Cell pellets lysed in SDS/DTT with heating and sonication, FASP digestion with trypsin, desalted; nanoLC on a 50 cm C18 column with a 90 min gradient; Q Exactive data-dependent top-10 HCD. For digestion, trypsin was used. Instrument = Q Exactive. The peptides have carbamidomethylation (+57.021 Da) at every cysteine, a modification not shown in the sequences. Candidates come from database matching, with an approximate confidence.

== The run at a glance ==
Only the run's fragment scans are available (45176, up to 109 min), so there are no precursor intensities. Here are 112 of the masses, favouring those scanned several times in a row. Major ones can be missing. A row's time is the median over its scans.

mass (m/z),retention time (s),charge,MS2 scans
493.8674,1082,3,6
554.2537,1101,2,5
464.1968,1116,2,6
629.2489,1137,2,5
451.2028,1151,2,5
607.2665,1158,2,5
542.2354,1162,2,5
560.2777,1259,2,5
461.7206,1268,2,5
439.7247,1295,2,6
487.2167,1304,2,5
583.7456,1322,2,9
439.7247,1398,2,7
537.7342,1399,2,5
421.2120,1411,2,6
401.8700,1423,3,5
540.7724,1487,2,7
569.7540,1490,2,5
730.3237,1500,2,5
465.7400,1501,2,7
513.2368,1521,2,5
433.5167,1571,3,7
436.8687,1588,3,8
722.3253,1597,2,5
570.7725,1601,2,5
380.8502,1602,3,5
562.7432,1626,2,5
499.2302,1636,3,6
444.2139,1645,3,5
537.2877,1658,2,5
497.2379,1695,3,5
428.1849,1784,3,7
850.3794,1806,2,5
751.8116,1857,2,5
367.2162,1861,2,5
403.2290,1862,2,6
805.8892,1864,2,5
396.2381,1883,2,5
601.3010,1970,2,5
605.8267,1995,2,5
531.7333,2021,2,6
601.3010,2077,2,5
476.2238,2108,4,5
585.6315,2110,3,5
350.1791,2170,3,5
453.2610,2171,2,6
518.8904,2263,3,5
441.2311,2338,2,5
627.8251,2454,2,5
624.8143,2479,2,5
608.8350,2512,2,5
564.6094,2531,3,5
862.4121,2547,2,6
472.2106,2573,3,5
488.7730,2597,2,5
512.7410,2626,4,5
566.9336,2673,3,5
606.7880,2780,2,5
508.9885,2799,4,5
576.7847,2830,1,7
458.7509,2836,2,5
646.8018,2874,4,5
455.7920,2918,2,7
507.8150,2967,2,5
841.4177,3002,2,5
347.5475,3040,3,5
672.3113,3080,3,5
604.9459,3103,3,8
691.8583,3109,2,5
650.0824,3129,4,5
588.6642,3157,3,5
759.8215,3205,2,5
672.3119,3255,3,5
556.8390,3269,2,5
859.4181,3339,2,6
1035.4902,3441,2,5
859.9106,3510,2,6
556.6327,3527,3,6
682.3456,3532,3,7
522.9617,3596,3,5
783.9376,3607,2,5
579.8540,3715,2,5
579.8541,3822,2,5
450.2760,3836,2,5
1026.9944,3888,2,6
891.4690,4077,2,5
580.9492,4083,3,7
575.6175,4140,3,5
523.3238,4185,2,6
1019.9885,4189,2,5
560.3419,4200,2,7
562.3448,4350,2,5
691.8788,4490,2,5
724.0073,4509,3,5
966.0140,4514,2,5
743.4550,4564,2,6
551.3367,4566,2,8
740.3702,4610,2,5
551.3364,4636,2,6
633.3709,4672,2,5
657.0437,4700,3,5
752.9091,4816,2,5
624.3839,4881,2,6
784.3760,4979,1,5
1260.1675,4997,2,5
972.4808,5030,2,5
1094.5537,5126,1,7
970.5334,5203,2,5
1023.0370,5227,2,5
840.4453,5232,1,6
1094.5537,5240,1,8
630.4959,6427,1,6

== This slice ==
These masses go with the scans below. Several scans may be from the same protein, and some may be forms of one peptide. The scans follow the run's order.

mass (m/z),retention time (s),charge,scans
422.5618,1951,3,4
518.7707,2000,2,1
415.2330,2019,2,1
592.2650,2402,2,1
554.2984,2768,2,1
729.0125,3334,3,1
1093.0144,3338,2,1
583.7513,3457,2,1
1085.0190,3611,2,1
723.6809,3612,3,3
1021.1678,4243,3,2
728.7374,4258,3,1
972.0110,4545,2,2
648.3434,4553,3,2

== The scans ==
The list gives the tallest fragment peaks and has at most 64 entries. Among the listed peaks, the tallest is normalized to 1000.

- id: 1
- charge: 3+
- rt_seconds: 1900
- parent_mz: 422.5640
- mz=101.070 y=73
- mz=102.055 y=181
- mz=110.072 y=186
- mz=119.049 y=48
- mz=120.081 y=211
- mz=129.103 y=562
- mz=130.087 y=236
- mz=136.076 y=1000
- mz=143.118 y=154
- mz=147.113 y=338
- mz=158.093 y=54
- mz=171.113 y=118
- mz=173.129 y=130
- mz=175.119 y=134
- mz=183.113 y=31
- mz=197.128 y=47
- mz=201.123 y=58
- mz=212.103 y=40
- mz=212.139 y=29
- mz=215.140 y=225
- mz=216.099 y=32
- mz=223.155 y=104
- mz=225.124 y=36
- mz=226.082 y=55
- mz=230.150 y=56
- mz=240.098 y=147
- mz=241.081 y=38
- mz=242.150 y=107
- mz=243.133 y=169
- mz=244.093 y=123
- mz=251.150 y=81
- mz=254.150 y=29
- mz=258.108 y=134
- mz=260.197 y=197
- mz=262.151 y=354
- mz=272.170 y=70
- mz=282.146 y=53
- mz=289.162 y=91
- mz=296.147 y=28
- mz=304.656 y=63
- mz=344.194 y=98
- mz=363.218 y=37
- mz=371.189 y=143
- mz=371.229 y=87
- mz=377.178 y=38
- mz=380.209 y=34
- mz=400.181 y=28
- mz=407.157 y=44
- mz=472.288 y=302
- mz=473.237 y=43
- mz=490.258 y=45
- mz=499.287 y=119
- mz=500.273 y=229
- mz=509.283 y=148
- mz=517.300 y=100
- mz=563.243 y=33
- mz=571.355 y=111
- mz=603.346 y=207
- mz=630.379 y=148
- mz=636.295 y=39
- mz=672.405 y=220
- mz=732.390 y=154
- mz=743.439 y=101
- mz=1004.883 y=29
Fragment matches: 147.113 is y1 +K, 260.197 is y2 +I, 517.300 is y4 +QE, 630.379 is y5 +L, 230.150 is b2 +TK, 344.194 is b3 +N, 473.237 is b4 +E, 636.295 is b5 +Y, 129.103 is y1-H2O, 130.087 is y1-NH3, 371.229 is y3-H2O, 499.287 is y4-H2O, 500.273 is y4-NH3, 212.139 is b2-H2O, 407.157 is internal-NEY, 101.070 is immonium Q, 102.055 is immonium E, 136.076 is immonium Y
Putative peptide: TKNEYLQEIK (near certain)
Source protein: C_GCAxxG_C_C family protein (TPE_0928, S6A892, Treponema pedis)

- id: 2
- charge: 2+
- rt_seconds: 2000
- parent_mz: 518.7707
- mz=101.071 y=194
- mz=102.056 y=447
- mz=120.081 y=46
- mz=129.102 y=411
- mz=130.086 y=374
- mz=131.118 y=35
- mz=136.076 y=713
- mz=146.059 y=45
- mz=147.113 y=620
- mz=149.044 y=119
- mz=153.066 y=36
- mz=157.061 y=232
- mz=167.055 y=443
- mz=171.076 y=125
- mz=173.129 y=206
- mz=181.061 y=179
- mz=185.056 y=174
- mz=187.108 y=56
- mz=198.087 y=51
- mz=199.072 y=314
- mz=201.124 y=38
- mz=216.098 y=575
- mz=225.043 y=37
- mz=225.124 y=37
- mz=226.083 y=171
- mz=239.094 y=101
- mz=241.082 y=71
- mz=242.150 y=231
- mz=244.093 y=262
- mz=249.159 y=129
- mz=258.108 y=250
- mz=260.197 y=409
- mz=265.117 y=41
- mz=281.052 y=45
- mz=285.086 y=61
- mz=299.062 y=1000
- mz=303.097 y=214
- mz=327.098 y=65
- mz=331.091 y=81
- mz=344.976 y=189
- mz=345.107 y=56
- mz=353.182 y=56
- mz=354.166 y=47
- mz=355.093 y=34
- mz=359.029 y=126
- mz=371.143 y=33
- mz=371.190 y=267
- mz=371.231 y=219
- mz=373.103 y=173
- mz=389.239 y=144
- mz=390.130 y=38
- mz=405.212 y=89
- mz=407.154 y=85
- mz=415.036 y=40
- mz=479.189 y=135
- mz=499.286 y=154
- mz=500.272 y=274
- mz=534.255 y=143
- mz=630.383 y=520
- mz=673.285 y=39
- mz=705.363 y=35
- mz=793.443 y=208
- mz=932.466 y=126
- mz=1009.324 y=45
Relative to scan 1, this peptide measures about 229.14 Da lighter. Recurring here: that scan's y1, y2 and y5. Shifted by that mass: scan 1's b4 to 244.093 (b2 here), b5 to 407.154 (b3 here).
Fragment matches: 147.113 is y1 +K, 260.197 is y2 +I, 389.239 is y3 +E, 630.383 is y5 +LQ, 793.443 is y6 +Y, 244.093 is b2 +NE, 407.154 is b3 +Y, 129.102 is y1-H2O, 130.086 is y1-NH3, 371.231 is y3-H2O, 499.286 is y4-H2O, 500.272 is y4-NH3, 226.083 is b2-H2O, 390.130 is b3-NH3, 216.098 is a2, 242.150 is internal-LQ, 258.108 is internal-QE, 353.182 is internal-LQE-H2O, 371.190 is internal-LQE, 405.212 is internal-YLQ, 534.255 is internal-EYLQ, 101.071 is immonium Q, 102.056 is immonium E, 136.076 is immonium Y
Putative peptide: NEYLQEIK (near certain)
Source protein: C_GCAxxG_C_C family protein (TPE_0928, S6A892, Treponema pedis)

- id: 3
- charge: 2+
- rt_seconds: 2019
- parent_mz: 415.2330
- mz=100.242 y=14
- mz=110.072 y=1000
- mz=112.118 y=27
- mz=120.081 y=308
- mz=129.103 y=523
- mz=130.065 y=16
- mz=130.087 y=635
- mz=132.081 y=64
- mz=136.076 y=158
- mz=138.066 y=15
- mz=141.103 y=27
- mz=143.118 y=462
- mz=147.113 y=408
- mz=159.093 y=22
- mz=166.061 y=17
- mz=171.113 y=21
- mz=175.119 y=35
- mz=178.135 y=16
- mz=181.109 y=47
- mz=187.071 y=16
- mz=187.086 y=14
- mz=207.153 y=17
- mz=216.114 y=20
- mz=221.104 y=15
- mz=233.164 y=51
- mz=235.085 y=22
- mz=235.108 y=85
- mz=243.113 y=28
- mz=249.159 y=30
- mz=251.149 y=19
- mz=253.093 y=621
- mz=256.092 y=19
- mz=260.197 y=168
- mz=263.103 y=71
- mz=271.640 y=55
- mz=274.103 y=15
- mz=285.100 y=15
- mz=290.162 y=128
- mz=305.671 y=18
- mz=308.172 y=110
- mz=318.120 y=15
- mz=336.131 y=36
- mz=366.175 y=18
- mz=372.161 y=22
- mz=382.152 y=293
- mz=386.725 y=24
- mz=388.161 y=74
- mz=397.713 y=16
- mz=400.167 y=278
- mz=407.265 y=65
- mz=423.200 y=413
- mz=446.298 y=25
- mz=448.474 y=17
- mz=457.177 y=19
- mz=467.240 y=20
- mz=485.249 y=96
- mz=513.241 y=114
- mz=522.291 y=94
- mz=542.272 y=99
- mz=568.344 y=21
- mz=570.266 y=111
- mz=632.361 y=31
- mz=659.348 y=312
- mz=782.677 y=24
Fragment matches: 147.113 is y1 +K, 260.197 is y2 +I, 407.265 is y3 +F, 522.291 is y4 +D, 659.348 is y5 +H, 386.725 is y6^2 +L, 171.113 is b2 +GL, 308.172 is b3 +H, 423.200 is b4 +D, 570.266 is b5 +F, 129.103 is y1-H2O, 130.087 is y1-NH3, 290.162 is b3-H2O, 143.118 is a2, 542.272 is a5, 235.108 is internal-DF-CO, 251.149 is internal-LH, 253.093 is internal-HD, 263.103 is internal-DF, 366.175 is internal-LHD, 110.072 is immonium H, 120.081 is immonium F
Putative peptide: GLHDFIK (near certain)
Source protein: C_GCAxxG_C_C family protein (TPE_0928, S6A892, Treponema pedis)

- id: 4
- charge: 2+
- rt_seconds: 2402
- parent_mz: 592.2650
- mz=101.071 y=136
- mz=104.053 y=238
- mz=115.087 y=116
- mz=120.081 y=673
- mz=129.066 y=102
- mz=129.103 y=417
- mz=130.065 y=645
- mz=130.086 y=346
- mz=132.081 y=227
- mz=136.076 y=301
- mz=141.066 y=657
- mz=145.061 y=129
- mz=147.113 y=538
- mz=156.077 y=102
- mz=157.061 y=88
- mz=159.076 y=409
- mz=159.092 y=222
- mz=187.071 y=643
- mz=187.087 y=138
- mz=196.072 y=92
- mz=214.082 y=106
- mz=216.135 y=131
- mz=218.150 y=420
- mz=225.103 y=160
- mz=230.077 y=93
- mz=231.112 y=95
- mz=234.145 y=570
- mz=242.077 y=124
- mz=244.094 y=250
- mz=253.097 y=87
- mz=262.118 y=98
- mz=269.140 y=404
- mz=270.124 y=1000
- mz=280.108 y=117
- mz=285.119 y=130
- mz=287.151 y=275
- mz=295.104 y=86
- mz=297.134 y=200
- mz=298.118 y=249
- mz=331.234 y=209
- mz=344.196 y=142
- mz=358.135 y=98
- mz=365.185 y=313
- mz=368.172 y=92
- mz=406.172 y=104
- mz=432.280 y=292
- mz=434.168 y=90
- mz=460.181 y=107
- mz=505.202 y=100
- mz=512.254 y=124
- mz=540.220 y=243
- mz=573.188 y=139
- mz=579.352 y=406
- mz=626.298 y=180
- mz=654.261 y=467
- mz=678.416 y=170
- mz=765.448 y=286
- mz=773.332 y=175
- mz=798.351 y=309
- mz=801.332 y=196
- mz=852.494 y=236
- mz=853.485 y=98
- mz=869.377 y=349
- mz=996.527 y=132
Fragment matches: 147.113 is y1 +K, 234.145 is y2 +S, 365.185 is y3 +M, 512.254 is y4 +F, 626.298 is y5 +N, 798.351 is y7 +GD, 869.377 is y8 +A, 129.103 is y1-H2O, 130.086 is y1-NH3, 216.135 is y2-H2O, 297.134 is b2-H2O, 298.118 is b2-NH3, 368.172 is b3-H2O, 540.220 is b5-H2O, 654.261 is b6-H2O, 801.332 is b7-H2O, 101.071 is a1, 287.151 is a2, 358.135 is internal-AGDN, 434.168 is internal-GDNF, 104.053 is immonium M, 120.081 is immonium F, 159.092 is immonium W
Putative peptide: QWAGDNFMSK (near certain)
Source protein: C_GCAxxG_C_C family protein (TPE_0928, S6A892, Treponema pedis)
Apparently also in the isolation window: ADGSSSVFTLAK (2+, m/z 591.81): 187.071 is b2, 218.150 is y2, 244.094 is b3, 331.234 is y3, 432.280 is y4, 579.352 is y5, 678.416 is y6, 765.448 is y7

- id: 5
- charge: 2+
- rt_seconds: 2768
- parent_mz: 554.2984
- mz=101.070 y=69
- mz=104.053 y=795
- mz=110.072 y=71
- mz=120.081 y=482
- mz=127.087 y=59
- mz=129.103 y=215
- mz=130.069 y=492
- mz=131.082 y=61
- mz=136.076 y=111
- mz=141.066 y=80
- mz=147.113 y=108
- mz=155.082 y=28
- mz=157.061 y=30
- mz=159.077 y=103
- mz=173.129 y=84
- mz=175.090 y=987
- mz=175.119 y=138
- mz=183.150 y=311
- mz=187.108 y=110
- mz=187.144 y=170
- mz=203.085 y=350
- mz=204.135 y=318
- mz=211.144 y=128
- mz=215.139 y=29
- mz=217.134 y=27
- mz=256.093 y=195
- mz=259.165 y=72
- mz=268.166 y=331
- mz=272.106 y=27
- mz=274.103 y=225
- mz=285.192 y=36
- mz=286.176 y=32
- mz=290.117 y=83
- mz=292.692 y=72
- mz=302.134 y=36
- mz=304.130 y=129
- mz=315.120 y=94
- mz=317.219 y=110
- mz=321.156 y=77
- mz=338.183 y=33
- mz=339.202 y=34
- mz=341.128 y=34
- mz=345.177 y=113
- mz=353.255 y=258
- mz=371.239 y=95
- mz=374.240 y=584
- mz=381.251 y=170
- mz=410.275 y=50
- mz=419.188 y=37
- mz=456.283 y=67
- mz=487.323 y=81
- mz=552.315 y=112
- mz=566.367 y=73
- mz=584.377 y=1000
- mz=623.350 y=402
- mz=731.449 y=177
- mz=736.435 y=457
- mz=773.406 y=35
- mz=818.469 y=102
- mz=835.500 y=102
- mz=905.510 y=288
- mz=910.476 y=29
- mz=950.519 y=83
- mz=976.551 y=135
Fragment matches: 147.113 is y1 +K, 204.135 is y2 +G, 317.219 is y3 +L, 374.240 is y4 +G, 487.323 is y5 +I, 584.377 is y6 +P, 292.692 is y6^2, 731.449 is y7 +F, 905.510 is y9 +SS, 976.551 is y10 +A, 203.085 is b2 +MA, 290.117 is b3 +S, 129.103 is y1-H2O, 187.108 is y2-NH3, 272.106 is b3-H2O, 175.090 is a2, 183.150 is internal-PI-CO, 211.144 is internal-PI, 268.166 is internal-PIG, 381.251 is internal-PIGL, 104.053 is immonium M, 120.081 is immonium F
Putative peptide: MASSFPIGLGK (near certain)
Source protein: C_GCAxxG_C_C family protein (TPE_0928, S6A892, Treponema pedis)
Apparently also in the isolation window: ASDVLATLYR (2+, m/z 554.81): 159.077 is b2, 175.119 is y1, 274.103 is b3, 338.183 is y2, 552.315 is y4, 623.350 is y5, 736.435 is y6, 835.500 is y7

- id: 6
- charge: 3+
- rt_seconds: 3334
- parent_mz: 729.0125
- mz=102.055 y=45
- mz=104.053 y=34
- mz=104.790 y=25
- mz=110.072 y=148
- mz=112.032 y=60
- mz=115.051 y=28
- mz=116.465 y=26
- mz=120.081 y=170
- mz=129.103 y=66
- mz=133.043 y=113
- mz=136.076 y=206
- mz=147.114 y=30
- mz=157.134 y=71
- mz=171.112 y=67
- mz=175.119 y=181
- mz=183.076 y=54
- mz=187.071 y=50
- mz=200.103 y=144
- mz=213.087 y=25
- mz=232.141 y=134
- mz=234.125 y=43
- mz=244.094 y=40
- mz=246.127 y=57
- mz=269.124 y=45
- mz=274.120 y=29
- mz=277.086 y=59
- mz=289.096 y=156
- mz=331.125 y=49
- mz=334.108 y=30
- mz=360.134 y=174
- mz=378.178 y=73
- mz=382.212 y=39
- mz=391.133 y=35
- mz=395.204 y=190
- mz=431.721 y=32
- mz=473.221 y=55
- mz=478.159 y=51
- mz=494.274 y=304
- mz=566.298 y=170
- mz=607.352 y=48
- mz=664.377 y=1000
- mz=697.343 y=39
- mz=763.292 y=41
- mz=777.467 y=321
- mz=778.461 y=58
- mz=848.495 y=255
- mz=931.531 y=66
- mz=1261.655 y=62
Fragment matches: 175.119 is y1 +R, 232.141 is y2 +G, 395.204 is y3 +Y, 494.274 is y4 +V, 607.352 is y5 +I, 664.377 is y6 +G, 777.467 is y7 +L, 848.495 is y8 +A, 200.103 is b2 +AQ, 360.134 is b3 +C, 473.221 is b4 +L, 378.178 is y3-NH3, 931.531 is y9-CH4SO, 1261.655 is y13-CH4SO, 183.076 is b2-NH3, 115.051 is internal-GG, 171.112 is internal-AV, 187.071 is internal-GE, 244.094 is internal-GGE, 246.127 is internal-CL-CO, 274.120 is internal-CL, 277.086 is internal-EM[+15.9949], 289.096 is internal-QC, 331.125 is internal-SGGE, 334.108 is internal-GEM[+15.9949], 102.055 is immonium E, 104.053 is immonium M, 133.043 is immonium C(cam), 136.076 is immonium Y
Putative peptide: AQCLCGAVSGGEM[+15.9949]ALGIVYGR (near certain)
Source protein: C_GCAxxG_C_C family protein (TPE_0928, S6A892, Treponema pedis)

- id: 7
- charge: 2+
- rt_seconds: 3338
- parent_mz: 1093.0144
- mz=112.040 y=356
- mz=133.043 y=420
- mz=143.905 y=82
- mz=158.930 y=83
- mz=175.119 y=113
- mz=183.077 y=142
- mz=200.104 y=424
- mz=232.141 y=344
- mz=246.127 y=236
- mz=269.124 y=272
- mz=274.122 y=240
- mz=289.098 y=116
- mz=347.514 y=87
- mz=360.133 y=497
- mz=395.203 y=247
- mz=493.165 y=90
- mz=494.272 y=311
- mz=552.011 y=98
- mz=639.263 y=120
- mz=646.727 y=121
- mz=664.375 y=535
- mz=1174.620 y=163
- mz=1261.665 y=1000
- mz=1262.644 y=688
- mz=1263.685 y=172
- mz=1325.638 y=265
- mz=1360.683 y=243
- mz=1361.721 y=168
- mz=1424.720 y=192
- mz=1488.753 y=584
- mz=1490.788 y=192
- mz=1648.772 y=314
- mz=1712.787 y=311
Same neutral mass as scan 6, at another charge and at about the same time. Recurring here: scan 6's b2, b3, y1, y2, y3, y4 and y6.
Fragment matches: 175.119 is y1 +R, 232.141 is y2 +G, 395.203 is y3 +Y, 494.272 is y4 +V, 664.375 is y6 +GI, 1325.638 is y13, 1424.720 is y14 +V, 1712.787 is y17 +CGA, 200.104 is b2 +AQ, 360.133 is b3 +C, 1174.620 is y12-CH4SO, 183.077 is b2-NH3, 289.098 is internal-CGA, 133.043 is immonium C(cam)
Putative peptide: AQCLCGAVSGGEM[+15.9949]ALGIVYGR (near certain)
Source protein: C_GCAxxG_C_C family protein (TPE_0928, S6A892, Treponema pedis)

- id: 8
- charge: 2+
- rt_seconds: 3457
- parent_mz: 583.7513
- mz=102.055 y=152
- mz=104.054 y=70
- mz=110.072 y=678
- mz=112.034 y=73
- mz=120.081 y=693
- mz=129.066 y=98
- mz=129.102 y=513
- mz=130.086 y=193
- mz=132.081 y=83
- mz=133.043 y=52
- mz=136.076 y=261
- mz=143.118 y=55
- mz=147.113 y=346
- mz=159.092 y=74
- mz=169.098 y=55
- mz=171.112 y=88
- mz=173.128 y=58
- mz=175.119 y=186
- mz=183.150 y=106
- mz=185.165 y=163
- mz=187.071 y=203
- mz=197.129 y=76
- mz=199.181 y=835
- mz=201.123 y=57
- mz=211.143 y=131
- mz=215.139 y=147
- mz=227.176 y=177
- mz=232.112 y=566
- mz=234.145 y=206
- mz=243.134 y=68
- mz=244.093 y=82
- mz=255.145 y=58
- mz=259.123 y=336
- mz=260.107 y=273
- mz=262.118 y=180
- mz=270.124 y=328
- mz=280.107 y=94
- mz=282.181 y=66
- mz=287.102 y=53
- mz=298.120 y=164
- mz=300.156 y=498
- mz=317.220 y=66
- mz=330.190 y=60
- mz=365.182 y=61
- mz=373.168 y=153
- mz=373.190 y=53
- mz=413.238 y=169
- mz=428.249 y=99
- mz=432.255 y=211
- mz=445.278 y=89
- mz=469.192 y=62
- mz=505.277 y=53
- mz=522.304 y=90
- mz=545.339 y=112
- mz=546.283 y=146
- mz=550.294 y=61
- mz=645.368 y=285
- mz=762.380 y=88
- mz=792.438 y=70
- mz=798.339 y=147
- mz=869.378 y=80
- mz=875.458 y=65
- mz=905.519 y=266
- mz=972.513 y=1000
Compared with scan 4, the neutral mass is about 17.03 Da lighter. The peaks in common include scan 4's y1, y2, y3, y7 and y8.
Fragment matches: 147.113 is y1 +K, 234.145 is y2 +S, 365.182 is y3 +M, 798.339 is y7, 869.378 is y8 +A, 298.120 is b2 +[-17.0265]-QW, 129.102 is y1-H2O, 130.086 is y1-NH3, 280.107 is b2-H2O, 270.124 is a2, 244.093 is internal-AGD, 104.054 is immonium M, 120.081 is immonium F, 159.092 is immonium W
Putative peptide: [-17.0265]-QWAGDNFMSK (near certain)
Source protein: C_GCAxxG_C_C family protein (TPE_0928, S6A892, Treponema pedis)

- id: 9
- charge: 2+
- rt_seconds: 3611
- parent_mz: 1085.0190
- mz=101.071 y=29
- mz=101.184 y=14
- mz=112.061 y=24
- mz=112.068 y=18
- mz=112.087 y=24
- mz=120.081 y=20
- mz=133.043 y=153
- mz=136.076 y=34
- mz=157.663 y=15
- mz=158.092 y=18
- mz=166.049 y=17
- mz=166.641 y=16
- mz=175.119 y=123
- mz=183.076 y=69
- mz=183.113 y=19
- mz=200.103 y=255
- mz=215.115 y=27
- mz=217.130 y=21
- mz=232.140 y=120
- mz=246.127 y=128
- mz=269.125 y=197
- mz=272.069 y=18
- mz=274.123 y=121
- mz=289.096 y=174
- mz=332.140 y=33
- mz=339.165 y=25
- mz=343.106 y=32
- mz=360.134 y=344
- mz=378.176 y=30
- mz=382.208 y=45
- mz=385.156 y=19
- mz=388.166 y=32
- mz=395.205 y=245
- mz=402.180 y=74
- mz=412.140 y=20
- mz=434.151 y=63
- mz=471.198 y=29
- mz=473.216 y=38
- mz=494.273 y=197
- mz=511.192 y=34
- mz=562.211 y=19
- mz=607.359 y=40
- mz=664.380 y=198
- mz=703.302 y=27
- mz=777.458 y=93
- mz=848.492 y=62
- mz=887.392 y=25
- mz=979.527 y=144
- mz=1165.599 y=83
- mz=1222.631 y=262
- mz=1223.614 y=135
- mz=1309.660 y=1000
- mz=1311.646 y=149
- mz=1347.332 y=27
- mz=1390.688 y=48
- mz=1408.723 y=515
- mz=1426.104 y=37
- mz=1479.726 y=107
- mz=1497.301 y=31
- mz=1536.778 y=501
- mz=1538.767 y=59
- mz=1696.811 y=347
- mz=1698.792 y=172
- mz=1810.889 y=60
Against scan 7, this peptide measures about 15.99 Da lighter. The peaks in common include scan 7's b2, b3, y1, y2, y3, y4 and y6. Moved by the same mass: that scan's y13 to 1309.660, y14 to 1408.723, y17 to 1696.811.
Fragment matches: 175.119 is y1 +R, 232.140 is y2 +G, 395.205 is y3 +Y, 494.273 is y4 +V, 607.359 is y5 +I, 664.380 is y6 +G, 777.458 is y7 +L, 848.492 is y8 +A, 979.527 is y9 +M, 1165.599 is y11 +GE, 1222.631 is y12 +G, 1309.660 is y13 +S, 1408.723 is y14 +V, 1536.778 is y16 +GA, 1696.811 is y17 +C, 200.103 is b2 +AQ, 360.134 is b3 +C, 473.216 is b4 +L, 158.092 is y1-NH3, 215.115 is y2-NH3, 378.176 is y3-NH3, 1390.688 is y14-H2O, 183.076 is b2-NH3, 343.106 is b3-NH3, 332.140 is a3, 246.127 is internal-CL-CO, 274.123 is internal-CL, 289.096 is internal-QC, 388.166 is internal-CGAV, 402.180 is internal-QCL, 434.151 is internal-CLC, 562.211 is internal-QCLC, 101.071 is immonium Q, 112.087 is immonium R-NH3, 133.043 is immonium C(cam), 136.076 is immonium Y
Putative peptide: AQCLCGAVSGGEMALGIVYGR (near certain)
Source protein: C_GCAxxG_C_C family protein (TPE_0928, S6A892, Treponema pedis)

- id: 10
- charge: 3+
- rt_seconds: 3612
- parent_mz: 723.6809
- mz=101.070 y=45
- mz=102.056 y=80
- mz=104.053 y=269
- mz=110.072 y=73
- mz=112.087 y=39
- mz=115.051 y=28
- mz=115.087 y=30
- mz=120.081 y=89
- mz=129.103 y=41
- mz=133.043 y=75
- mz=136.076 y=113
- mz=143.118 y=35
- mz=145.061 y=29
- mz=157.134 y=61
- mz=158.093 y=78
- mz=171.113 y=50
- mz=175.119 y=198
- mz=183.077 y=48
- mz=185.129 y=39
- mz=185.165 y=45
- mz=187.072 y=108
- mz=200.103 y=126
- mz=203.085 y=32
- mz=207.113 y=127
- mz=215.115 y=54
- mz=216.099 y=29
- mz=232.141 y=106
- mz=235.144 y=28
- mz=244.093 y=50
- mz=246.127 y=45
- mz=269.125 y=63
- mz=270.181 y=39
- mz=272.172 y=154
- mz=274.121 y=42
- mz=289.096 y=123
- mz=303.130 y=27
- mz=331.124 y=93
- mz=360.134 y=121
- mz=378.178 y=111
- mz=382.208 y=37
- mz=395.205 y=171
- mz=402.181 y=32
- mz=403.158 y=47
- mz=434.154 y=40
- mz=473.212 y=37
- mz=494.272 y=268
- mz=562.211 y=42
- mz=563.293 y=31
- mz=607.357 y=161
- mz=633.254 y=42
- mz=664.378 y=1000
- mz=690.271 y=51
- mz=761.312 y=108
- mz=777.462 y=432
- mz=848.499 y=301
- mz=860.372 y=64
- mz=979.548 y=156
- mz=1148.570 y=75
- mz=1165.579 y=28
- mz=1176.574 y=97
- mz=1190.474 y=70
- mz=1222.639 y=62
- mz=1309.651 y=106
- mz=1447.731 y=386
The same neutral mass as scan 9, in a different charge state and at about the same time. Recurring here: scan 9's y4, y5, y6, y7, y8, y9, y12 and y13.
Fragment matches: 175.119 is y1 +R, 232.141 is y2 +G, 395.205 is y3 +Y, 494.272 is y4 +V, 607.357 is y5 +I, 664.378 is y6 +G, 777.462 is y7 +L, 848.499 is y8 +A, 979.548 is y9 +M, 1222.639 is y12 +GGE, 1309.651 is y13 +S, 200.103 is b2 +AQ, 360.134 is b3 +C, 473.212 is b4 +L, 633.254 is b5 +C, 690.271 is b6 +G, 761.312 is b7 +A, 860.372 is b8 +V, 158.093 is y1-NH3, 215.115 is y2-NH3, 378.178 is y3-NH3, 1148.570 is y11-NH3, 183.077 is b2-NH3, 115.051 is internal-GG, 143.118 is internal-AV-CO, 145.061 is internal-SG, 157.134 is internal-AL-CO, 171.113 is internal-AV, 185.129 is internal-AL, 187.072 is internal-GE, 203.085 is internal-MA, 244.093 is internal-GGE, 246.127 is internal-CL-CO, 270.181 is internal-GIV, 274.121 is internal-CL, 289.096 is internal-QC, 331.124 is internal-SGGE, 402.181 is internal-QCL, 434.154 is internal-CLC, 562.211 is internal-QCLC, 101.070 is immonium Q, 102.056 is immonium E, 104.053 is immonium M, 112.087 is immonium R-NH3, 133.043 is immonium C(cam), 136.076 is immonium Y
Putative peptide: AQCLCGAVSGGEMALGIVYGR (near certain)
Source protein: C_GCAxxG_C_C family protein (TPE_0928, S6A892, Treponema pedis)

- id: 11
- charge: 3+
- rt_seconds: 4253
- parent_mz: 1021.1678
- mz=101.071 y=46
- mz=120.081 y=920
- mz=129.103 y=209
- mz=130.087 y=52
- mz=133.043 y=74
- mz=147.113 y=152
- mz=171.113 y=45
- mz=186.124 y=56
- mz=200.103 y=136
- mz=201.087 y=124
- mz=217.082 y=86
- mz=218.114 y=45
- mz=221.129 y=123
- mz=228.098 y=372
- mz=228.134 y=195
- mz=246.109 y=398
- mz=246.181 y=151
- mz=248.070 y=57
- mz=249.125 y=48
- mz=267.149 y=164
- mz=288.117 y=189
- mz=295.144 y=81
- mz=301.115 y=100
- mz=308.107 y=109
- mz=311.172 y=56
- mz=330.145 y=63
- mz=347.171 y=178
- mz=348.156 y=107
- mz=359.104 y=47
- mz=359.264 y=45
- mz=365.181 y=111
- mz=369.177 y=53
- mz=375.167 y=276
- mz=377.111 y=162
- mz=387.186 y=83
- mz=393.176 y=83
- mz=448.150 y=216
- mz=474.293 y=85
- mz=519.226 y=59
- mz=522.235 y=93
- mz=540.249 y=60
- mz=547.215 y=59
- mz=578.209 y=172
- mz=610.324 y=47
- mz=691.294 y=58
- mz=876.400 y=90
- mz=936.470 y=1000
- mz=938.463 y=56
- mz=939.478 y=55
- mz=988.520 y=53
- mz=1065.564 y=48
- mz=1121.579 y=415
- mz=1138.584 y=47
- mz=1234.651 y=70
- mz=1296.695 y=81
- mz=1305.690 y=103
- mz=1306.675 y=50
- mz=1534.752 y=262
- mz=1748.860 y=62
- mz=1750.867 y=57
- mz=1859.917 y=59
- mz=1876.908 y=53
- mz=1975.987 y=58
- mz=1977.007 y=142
Fragment matches: 147.113 is y1 +K, 246.181 is y2 +V, 359.264 is y3 +I, 474.293 is y4 +D, 936.470 is y8, 1121.579 is y10 +GK, 1234.651 is y11 +L, 1305.690 is y12 +A, 1534.752 is y14 +ND, 988.520 is y18^2, 246.109 is b3 +SGT, 393.176 is b4 +F, 540.249 is b5 +F, 129.103 is y1-H2O, 130.087 is y1-NH3, 1859.917 is y17-NH3, 228.098 is b3-H2O, 375.167 is b4-H2O, 522.235 is b5-H2O, 218.114 is a3, 365.181 is a4, 171.113 is internal-AV, 186.124 is internal-GK, 201.087 is internal-EA, 217.082 is internal-SE, 221.129 is internal-TF-CO, 228.134 is internal-VQ, 248.070 is internal-CS, 249.125 is internal-TF, 267.149 is internal-FF-CO, 288.117 is internal-SEA, 295.144 is internal-FF, 301.115 is internal-NDA, 308.107 is internal-FC, 330.145 is internal-PYS-H2O, 348.156 is internal-PYS, 359.104 is internal-CSE-H2O, 377.111 is internal-CSE, 387.186 is internal-SEAV, 448.150 is internal-CSEA, 578.209 is internal-PYSDD, 691.294 is internal-PYSDDI, 101.071 is immonium Q, 120.081 is immonium F, 133.043 is immonium C(cam)
Putative peptide: SGTFFCSEAVVQTINDALGKPYSDDIVK (very likely)
Source protein: C_GCAxxG_C_C family protein (TPE_0928, S6A892, Treponema pedis)

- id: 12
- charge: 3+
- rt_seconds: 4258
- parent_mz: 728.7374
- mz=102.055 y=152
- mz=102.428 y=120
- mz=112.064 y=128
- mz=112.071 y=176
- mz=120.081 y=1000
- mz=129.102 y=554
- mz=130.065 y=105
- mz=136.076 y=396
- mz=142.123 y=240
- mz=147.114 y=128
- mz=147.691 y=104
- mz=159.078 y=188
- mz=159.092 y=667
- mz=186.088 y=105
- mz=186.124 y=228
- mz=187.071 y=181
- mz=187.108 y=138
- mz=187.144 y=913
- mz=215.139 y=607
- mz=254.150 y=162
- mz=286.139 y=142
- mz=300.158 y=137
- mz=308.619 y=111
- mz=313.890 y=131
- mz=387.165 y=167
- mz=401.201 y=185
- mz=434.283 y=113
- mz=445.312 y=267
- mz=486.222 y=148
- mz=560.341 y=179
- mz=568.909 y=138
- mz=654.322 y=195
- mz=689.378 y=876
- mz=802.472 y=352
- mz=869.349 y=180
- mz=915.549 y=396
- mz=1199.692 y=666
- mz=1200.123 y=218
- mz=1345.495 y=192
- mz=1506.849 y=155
Fragment matches: 147.114 is y1 +K, 445.312 is y4 +GKL, 560.341 is y5 +D, 689.378 is y6 +E, 802.472 is y7 +I, 915.549 is y8 +L, 1199.692 is y11 +ANV, 215.139 is b2 +IT, 401.201 is b4 +GE, 129.102 is y1-H2O, 254.150 is b3-H2O, 187.144 is a2, 186.088 is internal-AN, 186.124 is internal-GK, 187.071 is internal-GE, 286.139 is internal-GEV, 387.165 is internal-AEW, 102.055 is immonium E, 159.092 is immonium W
Putative peptide: ITGEVAEWVANVLIEDGKLK (very likely)
Source protein: C_GCAxxG_C_C family protein (TPE_0928, S6A892, Treponema pedis)

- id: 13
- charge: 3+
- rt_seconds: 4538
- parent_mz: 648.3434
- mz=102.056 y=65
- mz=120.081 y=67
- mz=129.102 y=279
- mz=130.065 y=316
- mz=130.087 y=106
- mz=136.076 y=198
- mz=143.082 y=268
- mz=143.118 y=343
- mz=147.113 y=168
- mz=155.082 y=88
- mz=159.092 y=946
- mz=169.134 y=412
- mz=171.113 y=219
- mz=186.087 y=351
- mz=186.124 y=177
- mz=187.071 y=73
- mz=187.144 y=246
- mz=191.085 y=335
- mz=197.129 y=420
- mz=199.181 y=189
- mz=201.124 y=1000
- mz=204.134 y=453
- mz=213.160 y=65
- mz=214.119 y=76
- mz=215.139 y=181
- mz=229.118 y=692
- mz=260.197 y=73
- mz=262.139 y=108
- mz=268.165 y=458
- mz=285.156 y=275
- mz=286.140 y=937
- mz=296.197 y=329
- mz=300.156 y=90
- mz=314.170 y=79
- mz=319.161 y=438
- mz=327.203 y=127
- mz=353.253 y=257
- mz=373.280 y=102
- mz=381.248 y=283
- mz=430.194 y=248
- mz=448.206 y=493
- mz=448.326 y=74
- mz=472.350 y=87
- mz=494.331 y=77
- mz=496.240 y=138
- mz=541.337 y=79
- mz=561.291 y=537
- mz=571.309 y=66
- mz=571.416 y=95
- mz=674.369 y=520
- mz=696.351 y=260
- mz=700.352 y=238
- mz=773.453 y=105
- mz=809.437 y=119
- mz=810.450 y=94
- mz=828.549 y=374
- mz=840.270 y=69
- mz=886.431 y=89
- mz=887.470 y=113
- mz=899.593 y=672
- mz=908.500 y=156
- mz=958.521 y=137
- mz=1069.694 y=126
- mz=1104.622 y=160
Relative to scan 12, this peptide measures about 241.18 Da lighter. Shared peaks include that scan's b2 and y1. Shifted by that mass: that scan's y4 to 204.134 (y2 here), y5 to 319.161 (y3 here), y6 to 448.206 (y4 here), y7 to 561.291 (y5 here), y8 to 674.369 (y6 here).
Fragment matches: 147.113 is y1 +K, 204.134 is y2 +G, 319.161 is y3 +D, 448.206 is y4 +E, 561.291 is y5 +I, 674.369 is y6 +L, 958.521 is y9 +ANV, 215.139 is b2 +IT, 571.309 is b6, 700.352 is b7 +E, 886.431 is b8 +W, 129.102 is y1-H2O, 130.087 is y1-NH3, 186.124 is y2-H2O, 430.194 is y4-H2O, 197.129 is b2-H2O, 187.144 is a2, 285.156 is internal-VAN, 286.140 is internal-GEV, 300.156 is internal-EVA, 327.203 is internal-NVL, 102.056 is immonium E, 159.092 is immonium W
Putative peptide: ITGEVAEWVANVLIEDGK (near certain)
Source protein: C_GCAxxG_C_C family protein (TPE_0928, S6A892, Treponema pedis)

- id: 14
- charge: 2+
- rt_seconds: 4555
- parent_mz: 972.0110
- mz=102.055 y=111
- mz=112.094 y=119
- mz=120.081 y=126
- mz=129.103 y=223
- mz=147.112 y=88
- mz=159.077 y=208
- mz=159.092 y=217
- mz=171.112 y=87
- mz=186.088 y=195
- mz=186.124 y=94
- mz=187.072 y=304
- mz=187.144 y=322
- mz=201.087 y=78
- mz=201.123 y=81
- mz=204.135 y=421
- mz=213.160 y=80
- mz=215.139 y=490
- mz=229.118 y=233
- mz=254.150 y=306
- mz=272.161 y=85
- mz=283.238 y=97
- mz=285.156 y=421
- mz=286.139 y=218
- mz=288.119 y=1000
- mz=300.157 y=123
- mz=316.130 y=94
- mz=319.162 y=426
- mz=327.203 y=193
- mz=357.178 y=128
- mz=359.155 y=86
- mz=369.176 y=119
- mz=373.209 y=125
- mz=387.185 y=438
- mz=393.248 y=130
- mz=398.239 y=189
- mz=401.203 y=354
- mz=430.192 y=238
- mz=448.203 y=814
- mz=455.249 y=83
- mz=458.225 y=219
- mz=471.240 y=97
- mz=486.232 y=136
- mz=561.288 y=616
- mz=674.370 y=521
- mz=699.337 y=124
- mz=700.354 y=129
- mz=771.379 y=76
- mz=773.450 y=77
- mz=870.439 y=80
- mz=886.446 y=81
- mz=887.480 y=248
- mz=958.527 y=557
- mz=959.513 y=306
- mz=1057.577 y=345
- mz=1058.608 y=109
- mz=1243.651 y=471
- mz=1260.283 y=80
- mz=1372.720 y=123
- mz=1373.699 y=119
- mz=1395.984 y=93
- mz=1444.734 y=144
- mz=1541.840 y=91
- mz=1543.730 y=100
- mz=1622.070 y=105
Same neutral mass as scan 13, at another charge and at about the same time. Shared peaks include scan 13's b8, y1, y2, y3, y4, y5, y6 and y9.
Fragment matches: 147.112 is y1 +K, 204.135 is y2 +G, 319.162 is y3 +D, 448.203 is y4 +E, 561.288 is y5 +I, 674.370 is y6 +L, 773.450 is y7 +V, 887.480 is y8 +N, 958.527 is y9 +A, 1057.577 is y10 +V, 1243.651 is y11 +W, 1372.720 is y12 +E, 215.139 is b2 +IT, 272.161 is b3 +G, 401.203 is b4 +E, 700.354 is b7 +VAE, 886.446 is b8 +W, 129.103 is y1-H2O, 186.124 is y2-H2O, 430.192 is y4-H2O, 254.150 is b3-H2O, 187.144 is a2, 373.209 is a4, 159.077 is internal-TG, 171.112 is internal-VA, 186.088 is internal-AN, 187.072 is internal-GE, 201.087 is internal-AE, 201.123 is internal-EV-CO, 213.160 is internal-VL, 229.118 is internal-EV, 285.156 is internal-VAN, 286.139 is internal-GEV, 288.119 is internal-TGE, 300.157 is internal-EVA, 316.130 is internal-EW, 327.203 is internal-NVL, 357.178 is internal-GEVA, 387.185 is internal-TGEV, 398.239 is internal-ANVL, 486.232 is internal-VAEW, 102.055 is immonium E, 159.092 is immonium W
Putative peptide: ITGEVAEWVANVLIEDGK (near certain)
Source protein: C_GCAxxG_C_C family protein (TPE_0928, S6A892, Treponema pedis)

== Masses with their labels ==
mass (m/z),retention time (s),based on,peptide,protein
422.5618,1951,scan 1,TKNEYLQEIK,C_GCAxxG_C_C family protein (S6A892)
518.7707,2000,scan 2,NEYLQEIK,C_GCAxxG_C_C family protein (S6A892)
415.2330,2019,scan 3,GLHDFIK,C_GCAxxG_C_C family protein (S6A892)
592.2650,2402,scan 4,QWAGDNFMSK,C_GCAxxG_C_C family protein (S6A892)
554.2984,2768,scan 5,MASSFPIGLGK,C_GCAxxG_C_C family protein (S6A892)
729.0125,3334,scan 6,AQCLCGAVSGGEM[+15.9949]ALGIVYGR,C_GCAxxG_C_C family protein (S6A892)
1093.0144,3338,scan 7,AQCLCGAVSGGEM[+15.9949]ALGIVYGR,C_GCAxxG_C_C family protein (S6A892)
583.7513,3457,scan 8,[-17.0265]-QWAGDNFMSK,C_GCAxxG_C_C family protein (S6A892)
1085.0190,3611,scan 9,AQCLCGAVSGGEMALGIVYGR,C_GCAxxG_C_C family protein (S6A892)
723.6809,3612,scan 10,AQCLCGAVSGGEMALGIVYGR,C_GCAxxG_C_C family protein (S6A892)
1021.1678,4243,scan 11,SGTFFCSEAVVQTINDALGKPYSDDIVK,C_GCAxxG_C_C family protein (S6A892)
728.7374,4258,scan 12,ITGEVAEWVANVLIEDGKLK,C_GCAxxG_C_C family protein (S6A892)
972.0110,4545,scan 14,ITGEVAEWVANVLIEDGK,C_GCAxxG_C_C family protein (S6A892)
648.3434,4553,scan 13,ITGEVAEWVANVLIEDGK,C_GCAxxG_C_C family protein (S6A892)

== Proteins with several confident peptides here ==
- Scans 1, 2, 3, 4, 5, 6, 7, 8, 9, 10, 11, 12, 13 and 14: 9 peptides of C_GCAxxG_C_C family protein (TPE_0928, S6A892, Treponema pedis). These scans cover residues 3-12, 21-80, 96-102, 116-125 and 134-153 of its 155 residues.